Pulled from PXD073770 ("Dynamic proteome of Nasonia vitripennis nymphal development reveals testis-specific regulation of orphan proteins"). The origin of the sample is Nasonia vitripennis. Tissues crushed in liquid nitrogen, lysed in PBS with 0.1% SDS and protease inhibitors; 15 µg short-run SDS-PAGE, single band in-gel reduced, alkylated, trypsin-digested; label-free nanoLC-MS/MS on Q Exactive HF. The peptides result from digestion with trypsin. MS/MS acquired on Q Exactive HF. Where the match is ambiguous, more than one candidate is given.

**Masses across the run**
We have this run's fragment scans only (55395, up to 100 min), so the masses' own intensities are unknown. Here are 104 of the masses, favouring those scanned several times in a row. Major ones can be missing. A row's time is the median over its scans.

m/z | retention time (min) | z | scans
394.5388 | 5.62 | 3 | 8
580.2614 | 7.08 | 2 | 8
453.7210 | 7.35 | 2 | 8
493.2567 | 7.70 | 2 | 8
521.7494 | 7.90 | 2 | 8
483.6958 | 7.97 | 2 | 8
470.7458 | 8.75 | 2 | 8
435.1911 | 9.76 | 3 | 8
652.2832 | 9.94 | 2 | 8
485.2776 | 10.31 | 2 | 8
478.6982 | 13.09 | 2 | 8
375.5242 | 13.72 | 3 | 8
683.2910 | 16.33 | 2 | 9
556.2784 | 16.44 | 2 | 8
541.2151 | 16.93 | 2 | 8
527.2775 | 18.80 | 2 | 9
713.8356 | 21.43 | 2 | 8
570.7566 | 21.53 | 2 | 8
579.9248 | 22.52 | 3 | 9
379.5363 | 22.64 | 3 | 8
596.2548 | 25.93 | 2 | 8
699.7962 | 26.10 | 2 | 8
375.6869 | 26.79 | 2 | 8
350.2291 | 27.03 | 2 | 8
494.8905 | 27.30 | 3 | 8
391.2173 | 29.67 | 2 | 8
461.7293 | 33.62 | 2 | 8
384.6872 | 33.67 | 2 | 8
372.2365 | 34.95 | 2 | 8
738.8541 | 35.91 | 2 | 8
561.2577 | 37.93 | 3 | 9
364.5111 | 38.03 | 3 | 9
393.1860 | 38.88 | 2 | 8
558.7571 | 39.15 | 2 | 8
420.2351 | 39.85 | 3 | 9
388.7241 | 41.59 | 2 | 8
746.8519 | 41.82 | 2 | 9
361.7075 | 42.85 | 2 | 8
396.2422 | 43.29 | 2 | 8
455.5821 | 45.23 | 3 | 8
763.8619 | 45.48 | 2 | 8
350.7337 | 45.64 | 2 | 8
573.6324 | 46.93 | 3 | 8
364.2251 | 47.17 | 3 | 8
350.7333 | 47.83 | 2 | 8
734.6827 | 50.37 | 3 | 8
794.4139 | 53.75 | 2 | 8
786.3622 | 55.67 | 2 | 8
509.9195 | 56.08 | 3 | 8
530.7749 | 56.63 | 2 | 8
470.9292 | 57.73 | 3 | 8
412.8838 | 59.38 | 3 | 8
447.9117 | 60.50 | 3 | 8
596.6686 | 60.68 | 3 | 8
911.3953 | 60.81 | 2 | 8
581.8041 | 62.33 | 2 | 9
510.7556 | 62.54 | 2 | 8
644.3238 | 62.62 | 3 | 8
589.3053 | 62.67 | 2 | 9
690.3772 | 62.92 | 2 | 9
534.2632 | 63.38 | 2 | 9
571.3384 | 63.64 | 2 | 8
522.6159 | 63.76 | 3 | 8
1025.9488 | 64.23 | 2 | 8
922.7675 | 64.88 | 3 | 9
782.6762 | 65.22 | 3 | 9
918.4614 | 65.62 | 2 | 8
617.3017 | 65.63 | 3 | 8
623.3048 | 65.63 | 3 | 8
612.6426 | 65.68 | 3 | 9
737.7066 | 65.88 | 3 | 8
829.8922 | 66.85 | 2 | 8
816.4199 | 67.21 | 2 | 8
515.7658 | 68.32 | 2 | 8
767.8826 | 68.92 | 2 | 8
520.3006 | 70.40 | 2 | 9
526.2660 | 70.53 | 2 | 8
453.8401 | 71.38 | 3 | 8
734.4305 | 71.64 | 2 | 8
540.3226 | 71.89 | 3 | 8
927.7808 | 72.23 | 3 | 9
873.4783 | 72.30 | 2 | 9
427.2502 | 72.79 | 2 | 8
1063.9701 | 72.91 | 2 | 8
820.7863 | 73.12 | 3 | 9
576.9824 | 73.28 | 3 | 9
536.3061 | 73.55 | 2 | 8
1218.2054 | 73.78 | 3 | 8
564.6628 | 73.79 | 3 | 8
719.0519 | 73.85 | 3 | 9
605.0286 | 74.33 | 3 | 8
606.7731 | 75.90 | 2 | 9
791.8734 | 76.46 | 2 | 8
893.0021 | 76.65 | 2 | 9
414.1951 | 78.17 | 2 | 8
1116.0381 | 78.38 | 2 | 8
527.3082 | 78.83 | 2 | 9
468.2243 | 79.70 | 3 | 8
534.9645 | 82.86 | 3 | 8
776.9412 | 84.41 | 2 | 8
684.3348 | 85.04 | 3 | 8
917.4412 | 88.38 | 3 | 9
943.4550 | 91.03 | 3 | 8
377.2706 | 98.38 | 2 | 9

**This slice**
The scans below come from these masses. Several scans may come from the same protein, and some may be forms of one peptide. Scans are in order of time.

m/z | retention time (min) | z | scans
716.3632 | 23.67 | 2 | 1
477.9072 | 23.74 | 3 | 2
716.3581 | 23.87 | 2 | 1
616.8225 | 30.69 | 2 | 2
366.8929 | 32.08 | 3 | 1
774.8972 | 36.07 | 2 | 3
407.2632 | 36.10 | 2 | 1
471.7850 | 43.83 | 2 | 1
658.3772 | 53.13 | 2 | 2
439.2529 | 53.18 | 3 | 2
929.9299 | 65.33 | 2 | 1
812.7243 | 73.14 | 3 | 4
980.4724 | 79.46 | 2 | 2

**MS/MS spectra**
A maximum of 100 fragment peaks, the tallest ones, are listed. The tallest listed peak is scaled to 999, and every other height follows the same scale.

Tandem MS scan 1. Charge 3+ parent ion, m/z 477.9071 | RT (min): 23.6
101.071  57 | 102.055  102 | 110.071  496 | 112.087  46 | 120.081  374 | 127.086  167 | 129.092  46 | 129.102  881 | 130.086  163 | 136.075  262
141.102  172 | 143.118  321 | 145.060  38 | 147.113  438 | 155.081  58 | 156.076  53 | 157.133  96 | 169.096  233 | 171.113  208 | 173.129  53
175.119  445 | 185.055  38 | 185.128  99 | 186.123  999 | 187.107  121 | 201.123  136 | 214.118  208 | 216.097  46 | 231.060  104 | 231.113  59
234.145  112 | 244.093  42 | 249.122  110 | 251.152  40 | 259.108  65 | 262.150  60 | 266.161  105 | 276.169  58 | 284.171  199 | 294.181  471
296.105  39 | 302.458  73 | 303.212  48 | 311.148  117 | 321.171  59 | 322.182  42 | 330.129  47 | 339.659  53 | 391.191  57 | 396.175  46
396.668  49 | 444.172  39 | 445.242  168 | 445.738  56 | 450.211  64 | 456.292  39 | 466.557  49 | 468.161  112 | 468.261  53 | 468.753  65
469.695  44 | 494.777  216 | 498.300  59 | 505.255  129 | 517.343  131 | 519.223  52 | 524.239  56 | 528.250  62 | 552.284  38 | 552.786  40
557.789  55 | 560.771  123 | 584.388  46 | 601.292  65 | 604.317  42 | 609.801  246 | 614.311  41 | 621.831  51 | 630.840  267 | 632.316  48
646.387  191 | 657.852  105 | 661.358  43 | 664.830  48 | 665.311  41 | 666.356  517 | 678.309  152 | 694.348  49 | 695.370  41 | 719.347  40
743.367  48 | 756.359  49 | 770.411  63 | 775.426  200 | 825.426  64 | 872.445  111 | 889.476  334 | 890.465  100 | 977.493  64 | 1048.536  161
Sequence: NVDDVNEETIKR (secure)
Source protein: Troponin I (A0A7M7QRK2)
Assignments:
imm. E	102.055
imm. R-NH3	112.087
y1	175.119
a2	186.123
b2	214.118
y2	303.212
int VDD	330.129
b4	444.172
y7++	445.242
y8++	494.777
y4	517.343
y9++	552.284
y9++ M+1	552.786
y10-NH3++	601.292
y10++	609.801
y5	646.387
y6	775.426
y7-NH3	872.445
y7	889.476

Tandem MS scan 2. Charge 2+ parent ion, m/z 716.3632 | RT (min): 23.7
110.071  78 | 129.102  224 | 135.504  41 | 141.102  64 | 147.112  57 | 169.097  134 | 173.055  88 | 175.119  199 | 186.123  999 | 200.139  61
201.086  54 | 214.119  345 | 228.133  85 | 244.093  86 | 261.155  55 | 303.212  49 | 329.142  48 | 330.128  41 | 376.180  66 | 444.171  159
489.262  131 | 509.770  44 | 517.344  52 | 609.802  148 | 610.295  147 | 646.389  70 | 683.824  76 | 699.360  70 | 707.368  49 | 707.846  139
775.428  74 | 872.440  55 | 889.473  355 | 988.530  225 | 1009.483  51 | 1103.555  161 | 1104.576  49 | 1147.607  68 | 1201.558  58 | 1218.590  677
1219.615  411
Same neutral mass as scan 1, at another charge and at about the same time. Recurring here: that scan's b4, y1, y2, y4, y5, y6, y7 and y10++.
Sequence: NVDDVNEETIKR (probable)
Source protein: Troponin I (A0A7M7QRK2)
Assignments:
y1	175.119
a2	186.123
b2	214.119
int NE	244.093
y2	303.212
b3	329.142
int VDD	330.128
b4	444.171
y4	517.344
y10++	609.802
y5	646.389
p-NH3++	707.846
y6	775.428
y7-NH3	872.440
y7	889.473
y8	988.530
y9	1103.555
y10-NH3	1201.558
y10	1218.590

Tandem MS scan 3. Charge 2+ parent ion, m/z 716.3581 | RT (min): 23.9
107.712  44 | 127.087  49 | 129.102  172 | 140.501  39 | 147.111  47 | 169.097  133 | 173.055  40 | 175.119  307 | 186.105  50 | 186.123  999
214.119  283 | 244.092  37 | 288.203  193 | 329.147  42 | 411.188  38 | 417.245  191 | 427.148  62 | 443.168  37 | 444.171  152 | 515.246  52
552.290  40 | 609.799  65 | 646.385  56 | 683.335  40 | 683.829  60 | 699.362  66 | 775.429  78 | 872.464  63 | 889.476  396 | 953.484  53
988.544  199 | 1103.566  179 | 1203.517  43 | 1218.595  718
The same neutral mass as scan 1, at another charge and at about the same time. Recurring here: that scan's b2, b4, y1, y5, y6, y7, y9++ and y10++.
Sequence: NVDDVNEETIKR (secure)
Source protein: Troponin I (A0A7M7QRK2)
Assignments:
y1	175.119
a2	186.123
b2	214.119
int NE	244.092
b3	329.147
b4-NH3	427.148
b4	444.171
y9++	552.290
y10++	609.799
y5	646.385
y6	775.429
y7	889.476
y8	988.544
y9	1103.566
y10	1218.595

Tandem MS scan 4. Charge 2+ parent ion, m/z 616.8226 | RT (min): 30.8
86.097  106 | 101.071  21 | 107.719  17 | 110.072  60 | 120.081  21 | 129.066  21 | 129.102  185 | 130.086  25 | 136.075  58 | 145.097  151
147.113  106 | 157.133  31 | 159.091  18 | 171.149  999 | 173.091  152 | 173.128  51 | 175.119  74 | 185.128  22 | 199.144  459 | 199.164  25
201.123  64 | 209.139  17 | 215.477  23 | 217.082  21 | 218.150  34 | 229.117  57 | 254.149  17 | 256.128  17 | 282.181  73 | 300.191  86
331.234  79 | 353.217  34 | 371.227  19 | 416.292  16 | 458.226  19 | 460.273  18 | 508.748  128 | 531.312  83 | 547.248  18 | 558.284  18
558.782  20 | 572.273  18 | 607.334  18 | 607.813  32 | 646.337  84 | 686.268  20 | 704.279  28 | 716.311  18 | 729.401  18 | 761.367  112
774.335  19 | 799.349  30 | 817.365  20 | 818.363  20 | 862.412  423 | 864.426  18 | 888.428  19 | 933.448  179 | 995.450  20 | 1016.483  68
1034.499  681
Sequence: VVTATDDAELAK (secure)
Source protein: Eukaryotic translation initiation factor 2 subunit 1 (100119627, A0A7M7G423)
Assignments:
imm. L/I	86.097
y1-H2O	129.102
y1-NH3	130.086
int TA-CO	145.097
y1	147.113
int LA-CO	157.133
a2	171.149
int TA	173.091
int LA	185.128
b2	199.144
y2-NH3	201.123
int TD	217.082
y2	218.150
b3-H2O	282.181
b3	300.191
y3	331.234
b4-H2O	353.217
b4	371.227
y9-H2O++	458.226
y4	460.273
y10-H2O++	508.748
y5	531.312
y11-H2O++	558.284
y11-H2O++ M+1	558.782
p-H2O++	607.813
y6	646.337
y7	761.367
y8	862.412
y9	933.448
y10-H2O	1016.483
y10	1034.499

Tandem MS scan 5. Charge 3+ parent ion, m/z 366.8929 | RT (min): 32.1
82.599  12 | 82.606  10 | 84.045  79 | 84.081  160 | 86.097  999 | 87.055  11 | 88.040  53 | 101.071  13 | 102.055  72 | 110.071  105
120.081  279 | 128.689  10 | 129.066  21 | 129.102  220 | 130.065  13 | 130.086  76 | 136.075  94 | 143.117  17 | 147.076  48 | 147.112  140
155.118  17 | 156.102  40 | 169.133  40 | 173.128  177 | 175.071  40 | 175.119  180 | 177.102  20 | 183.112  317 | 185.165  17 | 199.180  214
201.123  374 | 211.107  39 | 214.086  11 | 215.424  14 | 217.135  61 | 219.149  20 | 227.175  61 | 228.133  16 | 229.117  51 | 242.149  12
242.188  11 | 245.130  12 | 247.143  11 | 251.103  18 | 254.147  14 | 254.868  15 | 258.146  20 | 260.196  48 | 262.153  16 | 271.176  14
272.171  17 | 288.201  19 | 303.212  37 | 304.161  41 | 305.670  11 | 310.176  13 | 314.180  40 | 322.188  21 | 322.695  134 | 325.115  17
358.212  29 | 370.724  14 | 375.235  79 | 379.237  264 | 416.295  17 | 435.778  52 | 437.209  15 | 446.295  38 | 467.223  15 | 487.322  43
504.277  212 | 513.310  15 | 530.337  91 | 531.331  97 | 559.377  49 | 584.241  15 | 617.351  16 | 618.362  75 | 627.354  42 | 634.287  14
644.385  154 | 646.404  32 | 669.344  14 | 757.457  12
Sequence: EVLLNNIKR (secure)
Source protein: Eukaryotic translation initiation factor 2 subunit 1 (100119627, A0A7M7G423)
Assignments:
imm. E-H2O	84.045
imm. K-NH3	84.081
imm. L/I	86.097
imm. N	87.055
a1	102.055
y1	175.119
int LL-CO	199.180
a2	201.123
b2-H2O	211.107
int LL	227.175
int LN	228.133
b2	229.117
y2	303.212
y5-NH3++	314.180
y5++	322.695
y6-NH3++	370.724
y6++	379.237
y3	416.295
y7++	435.778
y4-NH3	513.310
y4	530.337
y5-NH3	627.354
y5	644.385
y6	757.457

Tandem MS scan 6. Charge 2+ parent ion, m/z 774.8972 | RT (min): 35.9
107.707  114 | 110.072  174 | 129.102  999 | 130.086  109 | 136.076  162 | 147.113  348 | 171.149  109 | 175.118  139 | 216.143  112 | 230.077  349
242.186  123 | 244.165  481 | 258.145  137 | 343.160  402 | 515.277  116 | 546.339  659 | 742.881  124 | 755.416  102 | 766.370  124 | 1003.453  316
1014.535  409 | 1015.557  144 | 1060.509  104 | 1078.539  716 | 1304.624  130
Sequence: unknown

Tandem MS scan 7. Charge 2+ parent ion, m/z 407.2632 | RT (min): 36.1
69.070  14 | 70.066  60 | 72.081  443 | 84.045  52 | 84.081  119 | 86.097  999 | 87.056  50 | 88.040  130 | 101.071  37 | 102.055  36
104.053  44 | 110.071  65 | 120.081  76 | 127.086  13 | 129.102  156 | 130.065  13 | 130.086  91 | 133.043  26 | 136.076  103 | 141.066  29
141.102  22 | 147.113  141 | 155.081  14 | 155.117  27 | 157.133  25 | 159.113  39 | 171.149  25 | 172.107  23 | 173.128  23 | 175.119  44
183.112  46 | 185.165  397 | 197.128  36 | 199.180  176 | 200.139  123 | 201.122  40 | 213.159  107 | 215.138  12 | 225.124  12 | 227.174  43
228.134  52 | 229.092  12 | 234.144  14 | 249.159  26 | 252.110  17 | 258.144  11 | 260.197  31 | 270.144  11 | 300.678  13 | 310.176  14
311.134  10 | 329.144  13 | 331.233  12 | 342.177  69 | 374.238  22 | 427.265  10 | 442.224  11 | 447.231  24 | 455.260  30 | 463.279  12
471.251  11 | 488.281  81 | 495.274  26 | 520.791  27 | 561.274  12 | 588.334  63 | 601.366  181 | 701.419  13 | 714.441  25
Sequence: VLLNNIK (uncertain); else VLINNLK (outside chance); else VILNNIK (outside chance)
I/L variants: identical fragment masses.
Source protein: Eukaryotic translation initiation factor 2 subunit 1 (100119627, A0A7M7G423)
Assignments, taking the likeliest candidate:
imm. V	72.081
imm. K-NH3	84.081
imm. L/I	86.097
imm. N	87.056
y1-H2O	129.102
y1-NH3	130.086
y1	147.113
a2	185.165
int LL-CO	199.180
int LN-CO	200.139
b2	213.159
int LL	227.174
int LN	228.134
int NN	229.092
y2	260.197
int LNN	342.177
y3	374.238
int LLNN	455.260
y4-NH3	471.251
y4	488.281
y5	601.366

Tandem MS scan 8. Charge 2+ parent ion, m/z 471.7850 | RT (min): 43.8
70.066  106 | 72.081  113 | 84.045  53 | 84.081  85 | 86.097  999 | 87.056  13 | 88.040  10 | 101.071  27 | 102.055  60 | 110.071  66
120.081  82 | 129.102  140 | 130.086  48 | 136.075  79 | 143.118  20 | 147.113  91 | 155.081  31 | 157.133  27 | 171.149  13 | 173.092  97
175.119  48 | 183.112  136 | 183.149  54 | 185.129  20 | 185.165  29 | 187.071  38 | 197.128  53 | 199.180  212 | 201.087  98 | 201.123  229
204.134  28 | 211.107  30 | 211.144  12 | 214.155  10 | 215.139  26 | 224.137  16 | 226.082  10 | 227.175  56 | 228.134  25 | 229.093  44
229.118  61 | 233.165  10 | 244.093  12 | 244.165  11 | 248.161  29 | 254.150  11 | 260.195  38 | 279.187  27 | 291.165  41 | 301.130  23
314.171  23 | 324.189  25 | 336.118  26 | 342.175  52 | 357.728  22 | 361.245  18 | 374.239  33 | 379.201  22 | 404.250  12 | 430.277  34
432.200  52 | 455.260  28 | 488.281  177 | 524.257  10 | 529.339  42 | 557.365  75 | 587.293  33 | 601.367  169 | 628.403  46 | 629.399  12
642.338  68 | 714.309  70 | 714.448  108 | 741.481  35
Against scan 5, this peptide measures about 156.10 Da lighter. The peaks in common include scan 5's b2. Moved by the same mass: that scan's y2 to 147.113 (y1 here), y3 to 260.195 (y2 here), y4 to 374.239 (y3 here), y5 to 488.281 (y4 here), y6 to 601.367 (y5 here).
Sequence: EVLLNNIK (secure)
Source protein: Eukaryotic translation initiation factor 2 subunit 1 (100119627, A0A7M7G423)
Assignments:
imm. V	72.081
imm. E-H2O	84.045
imm. K-NH3	84.081
imm. L/I	86.097
imm. N	87.056
a1	102.055
y1-H2O	129.102
y1-NH3	130.086
y1	147.113
int LL-CO	199.180
a2	201.123
b2-H2O	211.107
int LL	227.175
int LN	228.134
int NN	229.093
b2	229.118
y2	260.195
b3-H2O	324.189
int LNN	342.175
y6++	357.728
y3	374.239
int LLNN	455.260
y4	488.281
y5	601.367
y6	714.448

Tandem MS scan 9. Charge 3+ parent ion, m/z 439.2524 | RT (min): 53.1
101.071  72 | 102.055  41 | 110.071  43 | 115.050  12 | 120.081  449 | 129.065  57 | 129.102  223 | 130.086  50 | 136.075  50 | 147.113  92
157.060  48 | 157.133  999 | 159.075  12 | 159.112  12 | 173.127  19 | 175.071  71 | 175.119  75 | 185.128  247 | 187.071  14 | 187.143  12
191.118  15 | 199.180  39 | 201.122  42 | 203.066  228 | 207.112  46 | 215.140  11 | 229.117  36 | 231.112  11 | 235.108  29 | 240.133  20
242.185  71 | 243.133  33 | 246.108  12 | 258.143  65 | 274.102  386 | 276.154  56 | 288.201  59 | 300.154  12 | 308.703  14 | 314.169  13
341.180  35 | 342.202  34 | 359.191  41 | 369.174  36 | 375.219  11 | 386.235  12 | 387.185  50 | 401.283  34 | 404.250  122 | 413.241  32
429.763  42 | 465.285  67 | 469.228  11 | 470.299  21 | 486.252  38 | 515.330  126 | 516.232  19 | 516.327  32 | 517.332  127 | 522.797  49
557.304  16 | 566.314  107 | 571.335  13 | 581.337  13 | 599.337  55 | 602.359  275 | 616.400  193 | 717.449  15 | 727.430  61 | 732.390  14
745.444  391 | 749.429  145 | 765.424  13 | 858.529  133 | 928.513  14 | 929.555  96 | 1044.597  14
Sequence: ALSDAIEVIKEK (secure)
Source protein: Eukaryotic translation initiation factor 2 subunit 1 (100119627, A0A7M7G423)
Assignments:
imm. E	102.055
y1-H2O	129.102
y1-NH3	130.086
y1	147.113
a2	157.133
int DA-CO	159.075
int LS-CO	173.127
int SD-CO	175.071
b2	185.128
int DA	187.071
int LS	201.122
int SD	203.066
int IE-CO	215.140
int EV	229.117
int IK	242.185
int IE	243.133
y2-H2O	258.143
int SDA	274.102
y2	276.154
int DAI	300.154
y5++	308.703
int AIE	314.169
int IEV	342.202
a4	359.191
b4-H2O	369.174
y3-H2O	386.235
b4	387.185
y3	404.250
y7++	429.763
y8++	465.285
int EVIK	470.299
y4	517.332
y9++	522.797
y10-H2O++	557.304
y10++	566.314
y5	616.400
y6-H2O	727.430
y6	745.444
y7	858.529
y8	929.555
y9	1044.597

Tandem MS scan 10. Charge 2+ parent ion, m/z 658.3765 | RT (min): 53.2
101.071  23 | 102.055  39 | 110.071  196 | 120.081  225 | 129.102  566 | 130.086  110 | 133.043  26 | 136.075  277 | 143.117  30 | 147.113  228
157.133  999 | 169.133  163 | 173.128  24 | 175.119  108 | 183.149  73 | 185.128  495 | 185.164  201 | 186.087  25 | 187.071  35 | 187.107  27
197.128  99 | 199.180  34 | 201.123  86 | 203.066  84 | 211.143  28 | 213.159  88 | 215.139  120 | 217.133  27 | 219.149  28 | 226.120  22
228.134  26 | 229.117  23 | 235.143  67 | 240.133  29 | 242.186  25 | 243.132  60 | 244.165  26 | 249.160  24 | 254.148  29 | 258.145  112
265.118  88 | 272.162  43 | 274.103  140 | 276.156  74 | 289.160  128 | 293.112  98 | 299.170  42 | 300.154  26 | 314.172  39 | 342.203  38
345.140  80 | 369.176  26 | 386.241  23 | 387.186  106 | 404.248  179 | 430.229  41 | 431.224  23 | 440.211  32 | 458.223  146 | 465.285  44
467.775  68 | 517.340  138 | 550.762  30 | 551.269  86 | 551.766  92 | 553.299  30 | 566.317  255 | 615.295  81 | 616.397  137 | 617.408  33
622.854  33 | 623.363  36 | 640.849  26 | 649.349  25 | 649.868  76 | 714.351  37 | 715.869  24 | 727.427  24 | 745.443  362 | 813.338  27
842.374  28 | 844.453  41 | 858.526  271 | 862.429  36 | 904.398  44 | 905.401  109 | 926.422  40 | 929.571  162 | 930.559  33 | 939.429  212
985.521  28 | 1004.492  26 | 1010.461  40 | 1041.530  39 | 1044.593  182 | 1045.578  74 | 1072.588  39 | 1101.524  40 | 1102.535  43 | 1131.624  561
Same neutral mass as scan 9, in a different charge state and at about the same time. Shared peaks include scan 9's y4, y5, y6, y7, y8, y8++, y9 and y10++.
Sequence: ALSDAIEVIKEK (secure)
Source protein: Eukaryotic translation initiation factor 2 subunit 1 (100119627, A0A7M7G423)
Assignments:
imm. E	102.055
y1-H2O	129.102
y1-NH3	130.086
y1	147.113
a2	157.133
int LS-CO	173.128
b2	185.128
int VI-CO	185.164
int DA	187.071
int LS	201.123
int SD	203.066
int VI	213.159
int IE-CO	215.139
int EV	229.117
int IK	242.186
int IE	243.132
a3	244.165
b3-H2O	254.148
y2-H2O	258.145
b3	272.162
int SDA	274.103
y2	276.156
int DAI	300.154
int AIE	314.172
int IEV	342.203
b4-H2O	369.176
y3-H2O	386.241
b4	387.186
y3	404.248
a5	430.229
b5-H2O	440.211
b5	458.223
y8++	465.285
y4	517.340
b6-H2O	553.299
y10++	566.317
y5	616.397
y11++	622.854
p-NH3++	649.868
y6-H2O	727.427
y6	745.443
y7	858.526
y8	929.571
y9	1044.593
y10	1131.624

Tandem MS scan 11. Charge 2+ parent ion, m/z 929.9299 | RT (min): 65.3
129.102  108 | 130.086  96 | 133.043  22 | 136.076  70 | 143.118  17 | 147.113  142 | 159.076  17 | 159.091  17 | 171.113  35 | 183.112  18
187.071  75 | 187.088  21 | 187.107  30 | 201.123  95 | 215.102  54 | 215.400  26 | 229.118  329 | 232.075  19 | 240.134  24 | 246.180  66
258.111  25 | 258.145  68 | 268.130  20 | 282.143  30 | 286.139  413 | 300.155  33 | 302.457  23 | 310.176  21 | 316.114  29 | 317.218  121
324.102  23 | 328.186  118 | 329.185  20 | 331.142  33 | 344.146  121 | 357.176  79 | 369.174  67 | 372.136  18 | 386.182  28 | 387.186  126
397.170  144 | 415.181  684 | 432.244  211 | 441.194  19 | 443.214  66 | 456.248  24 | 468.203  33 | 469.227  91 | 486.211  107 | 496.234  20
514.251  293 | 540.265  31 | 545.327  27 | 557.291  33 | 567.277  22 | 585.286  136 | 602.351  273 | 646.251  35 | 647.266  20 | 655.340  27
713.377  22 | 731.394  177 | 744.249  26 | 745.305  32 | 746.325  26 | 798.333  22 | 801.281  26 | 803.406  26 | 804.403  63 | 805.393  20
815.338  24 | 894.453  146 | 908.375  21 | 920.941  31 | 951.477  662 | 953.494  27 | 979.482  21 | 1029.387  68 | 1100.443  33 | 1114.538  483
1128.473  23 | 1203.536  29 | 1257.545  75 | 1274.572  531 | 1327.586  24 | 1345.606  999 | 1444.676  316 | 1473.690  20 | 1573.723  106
Sequence: ADVEVAC[+57.0215]YGYEGIDAVK (secure)
Source protein: Eukaryotic translation initiation factor 2 subunit 1 (100119627, A0A7M7G423)
Assignments:
y1-H2O	129.102
y1-NH3	130.086
imm. C(cam)	133.043
imm. Y	136.076
int VA-CO	143.118
y1	147.113
a2	159.076
int VA	171.113
b2	187.071
int DV-CO	187.107
int VE-CO	201.123
int DV	215.102
int VE	229.118
int AC[+57.0215]	232.075
y2	246.180
a3	258.145
b3-H2O	268.130
int EVA-H2O	282.143
b3	286.139
int EVA	300.155
int VEV-H2O	310.176
y3	317.218
int C[+57.0215]Y	324.102
int VEV	328.186
int VAC[+57.0215]	331.142
int DVE	344.146
int GIDA	357.176
a4	387.186
b4-H2O	397.170
b4	415.181
y4	432.244
int DVEV	443.214
b5-H2O	496.234
b5	514.251
y5	545.327
a6	557.291
b6-H2O	567.277
b6	585.286
y6	602.351
y7-H2O	713.377
y7	731.394
y8	894.453
b8	908.375
y9	951.477
y10	1114.538
b10	1128.473
y11-NH3	1257.545
y11	1274.572
y12-H2O	1327.586
y12	1345.606
y13	1444.676
y14	1573.723

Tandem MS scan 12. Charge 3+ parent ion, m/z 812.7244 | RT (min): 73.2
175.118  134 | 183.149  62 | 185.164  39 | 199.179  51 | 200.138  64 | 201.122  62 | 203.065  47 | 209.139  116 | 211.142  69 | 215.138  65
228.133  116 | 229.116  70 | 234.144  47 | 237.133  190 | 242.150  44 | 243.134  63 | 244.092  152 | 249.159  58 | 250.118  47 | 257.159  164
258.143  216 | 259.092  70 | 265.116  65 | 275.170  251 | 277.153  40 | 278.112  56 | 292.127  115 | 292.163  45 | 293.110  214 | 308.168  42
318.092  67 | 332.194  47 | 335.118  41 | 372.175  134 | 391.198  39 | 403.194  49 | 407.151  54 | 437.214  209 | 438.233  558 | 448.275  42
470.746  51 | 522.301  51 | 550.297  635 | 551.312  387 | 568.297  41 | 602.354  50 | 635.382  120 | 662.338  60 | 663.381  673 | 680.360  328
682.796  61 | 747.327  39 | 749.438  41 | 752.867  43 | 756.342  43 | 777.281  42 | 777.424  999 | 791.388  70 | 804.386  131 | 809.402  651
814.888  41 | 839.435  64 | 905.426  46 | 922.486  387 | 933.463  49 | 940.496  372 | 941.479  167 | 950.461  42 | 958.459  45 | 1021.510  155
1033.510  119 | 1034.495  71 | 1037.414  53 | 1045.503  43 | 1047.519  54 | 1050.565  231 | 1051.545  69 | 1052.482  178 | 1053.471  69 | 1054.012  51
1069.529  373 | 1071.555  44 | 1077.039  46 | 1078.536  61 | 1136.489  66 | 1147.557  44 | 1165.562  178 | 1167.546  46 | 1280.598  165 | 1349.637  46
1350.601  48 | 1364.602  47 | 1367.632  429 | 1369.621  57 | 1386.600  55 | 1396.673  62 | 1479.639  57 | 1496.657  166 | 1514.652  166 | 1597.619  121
Sequence: HVAELLNYESDDQLEELYQK (secure)
Source protein: Eukaryotic translation initiation factor 2 subunit 1 (100119627, A0A7M7G423)
Assignments:
int LN-CO	200.138
int SD	203.065
a2	209.139
int EL-CO	215.138
int LN	228.133
b2	237.133
int QL	242.150
int EL	243.134
int DQ	244.092
int LY-CO	249.159
int NY-CO	250.118
y2-H2O	257.159
y2-NH3	258.143
int EE	259.092
int YE-CO	265.116
y2	275.170
int LY	277.153
int NY	278.112
int YQ	292.127
int YE	293.110
b3	308.168
int SDD	318.092
b6++	332.194
int LEE	372.175
int LNY	391.198
b4	437.214
y3	438.233
b8++	470.746
a5	522.301
b5	550.297
y4	551.312
a6	635.382
b6	663.381
y5	680.360
b7	777.424
y6-H2O	791.388
y6	809.402
y7	922.486
b8	940.496
y8-NH3	1033.510
b9	1069.529
y9-H2O	1147.557
y9	1165.562
y10	1280.598
y11-H2O	1349.637
y11-NH3	1350.601
y11	1367.632
b12	1386.600
y12-NH3	1479.639
y12	1496.657
b13	1514.652

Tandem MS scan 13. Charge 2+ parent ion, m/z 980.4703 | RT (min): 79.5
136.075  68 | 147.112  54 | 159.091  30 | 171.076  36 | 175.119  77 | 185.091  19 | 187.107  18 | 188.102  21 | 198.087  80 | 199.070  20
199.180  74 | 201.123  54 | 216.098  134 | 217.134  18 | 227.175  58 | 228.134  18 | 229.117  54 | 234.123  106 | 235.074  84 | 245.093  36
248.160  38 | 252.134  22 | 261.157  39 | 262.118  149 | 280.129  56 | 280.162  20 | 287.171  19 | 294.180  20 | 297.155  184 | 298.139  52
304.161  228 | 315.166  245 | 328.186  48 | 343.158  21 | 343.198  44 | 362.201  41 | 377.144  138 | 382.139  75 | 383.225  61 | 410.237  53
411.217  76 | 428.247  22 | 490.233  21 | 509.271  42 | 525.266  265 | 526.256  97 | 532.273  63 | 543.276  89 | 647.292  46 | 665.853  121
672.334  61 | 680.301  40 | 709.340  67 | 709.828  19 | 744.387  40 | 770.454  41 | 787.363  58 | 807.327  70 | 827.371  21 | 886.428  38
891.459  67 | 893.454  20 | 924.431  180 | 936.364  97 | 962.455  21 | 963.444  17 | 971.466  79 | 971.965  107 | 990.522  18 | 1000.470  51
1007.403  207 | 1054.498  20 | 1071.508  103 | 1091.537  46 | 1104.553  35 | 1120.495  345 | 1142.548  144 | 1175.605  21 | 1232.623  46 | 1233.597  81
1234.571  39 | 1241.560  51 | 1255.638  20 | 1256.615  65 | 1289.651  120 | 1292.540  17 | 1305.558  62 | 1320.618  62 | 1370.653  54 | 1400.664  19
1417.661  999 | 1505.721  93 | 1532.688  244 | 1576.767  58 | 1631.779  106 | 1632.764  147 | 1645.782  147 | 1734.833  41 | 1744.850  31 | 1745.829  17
Sequence: QSVLDPSILAEC[+57.0215]DLDER (secure)
Source protein: Eukaryotic translation initiation factor 2 subunit 1 (100119627, A0A7M7G423)
Assignments:
y1	175.119
int PS	185.091
int SV	187.107
a2	188.102
b2-H2O	198.087
b2-NH3	199.070
int IL-CO	199.180
int SI	201.123
b2	216.098
int IL	227.175
int LD	229.117
a3	287.171
b3-H2O	297.155
b3-NH3	298.139
y2	304.161
b3	315.166
int VLD	328.186
b4-H2O	410.237
b4-NH3	411.217
b4	428.247
b5-H2O	525.266
b5-NH3	526.256
y4	532.273
b5	543.276
y5	647.292
y12++	709.340
y6	807.327
y7	936.364
p-H2O++	971.466
p-NH3++	971.965
y8	1007.403
y9	1120.495
y10	1233.597
y11	1320.618
y12	1417.661
y13	1532.688
y14	1645.782
y15	1744.850

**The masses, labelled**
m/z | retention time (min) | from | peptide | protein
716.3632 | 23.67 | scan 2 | NVDDVNEETIKR | Troponin I (A0A7M7QRK2)
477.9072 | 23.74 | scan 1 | NVDDVNEETIKR | Troponin I (A0A7M7QRK2)
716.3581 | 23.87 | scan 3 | NVDDVNEETIKR | Troponin I (A0A7M7QRK2)
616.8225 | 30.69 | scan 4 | VVTATDDAELAK | Eukaryotic translation initiation factor 2 subunit 1 (A0A7M7G423)
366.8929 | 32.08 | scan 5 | EVLLNNIKR | Eukaryotic translation initiation factor 2 subunit 1 (A0A7M7G423)
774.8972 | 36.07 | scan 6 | unassigned | -
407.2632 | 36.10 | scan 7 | VLLNNIK (I or L uncertain) | Eukaryotic translation initiation factor 2 subunit 1 (A0A7M7G423)
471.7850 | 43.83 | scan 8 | EVLLNNIK | Eukaryotic translation initiation factor 2 subunit 1 (A0A7M7G423)
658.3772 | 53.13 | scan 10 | ALSDAIEVIKEK | Eukaryotic translation initiation factor 2 subunit 1 (A0A7M7G423)
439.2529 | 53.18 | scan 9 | ALSDAIEVIKEK | Eukaryotic translation initiation factor 2 subunit 1 (A0A7M7G423)
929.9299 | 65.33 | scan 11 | ADVEVAC[+57.0215]YGYEGIDAVK | Eukaryotic translation initiation factor 2 subunit 1 (A0A7M7G423)
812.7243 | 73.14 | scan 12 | HVAELLNYESDDQLEELYQK | Eukaryotic translation initiation factor 2 subunit 1 (A0A7M7G423)
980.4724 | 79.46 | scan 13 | QSVLDPSILAEC[+57.0215]DLDER | Eukaryotic translation initiation factor 2 subunit 1 (A0A7M7G423)

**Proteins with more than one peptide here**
- Scans 4, 5, 7, 8, 9, 10, 11, 12 and 13: 8 peptides of Eukaryotic translation initiation factor 2 subunit 1 (100119627, A0A7M7G423). These scans cover residues 113-132, 154-170, 173-181, 192-208, 249-260 and 276-287 of its 334 residues.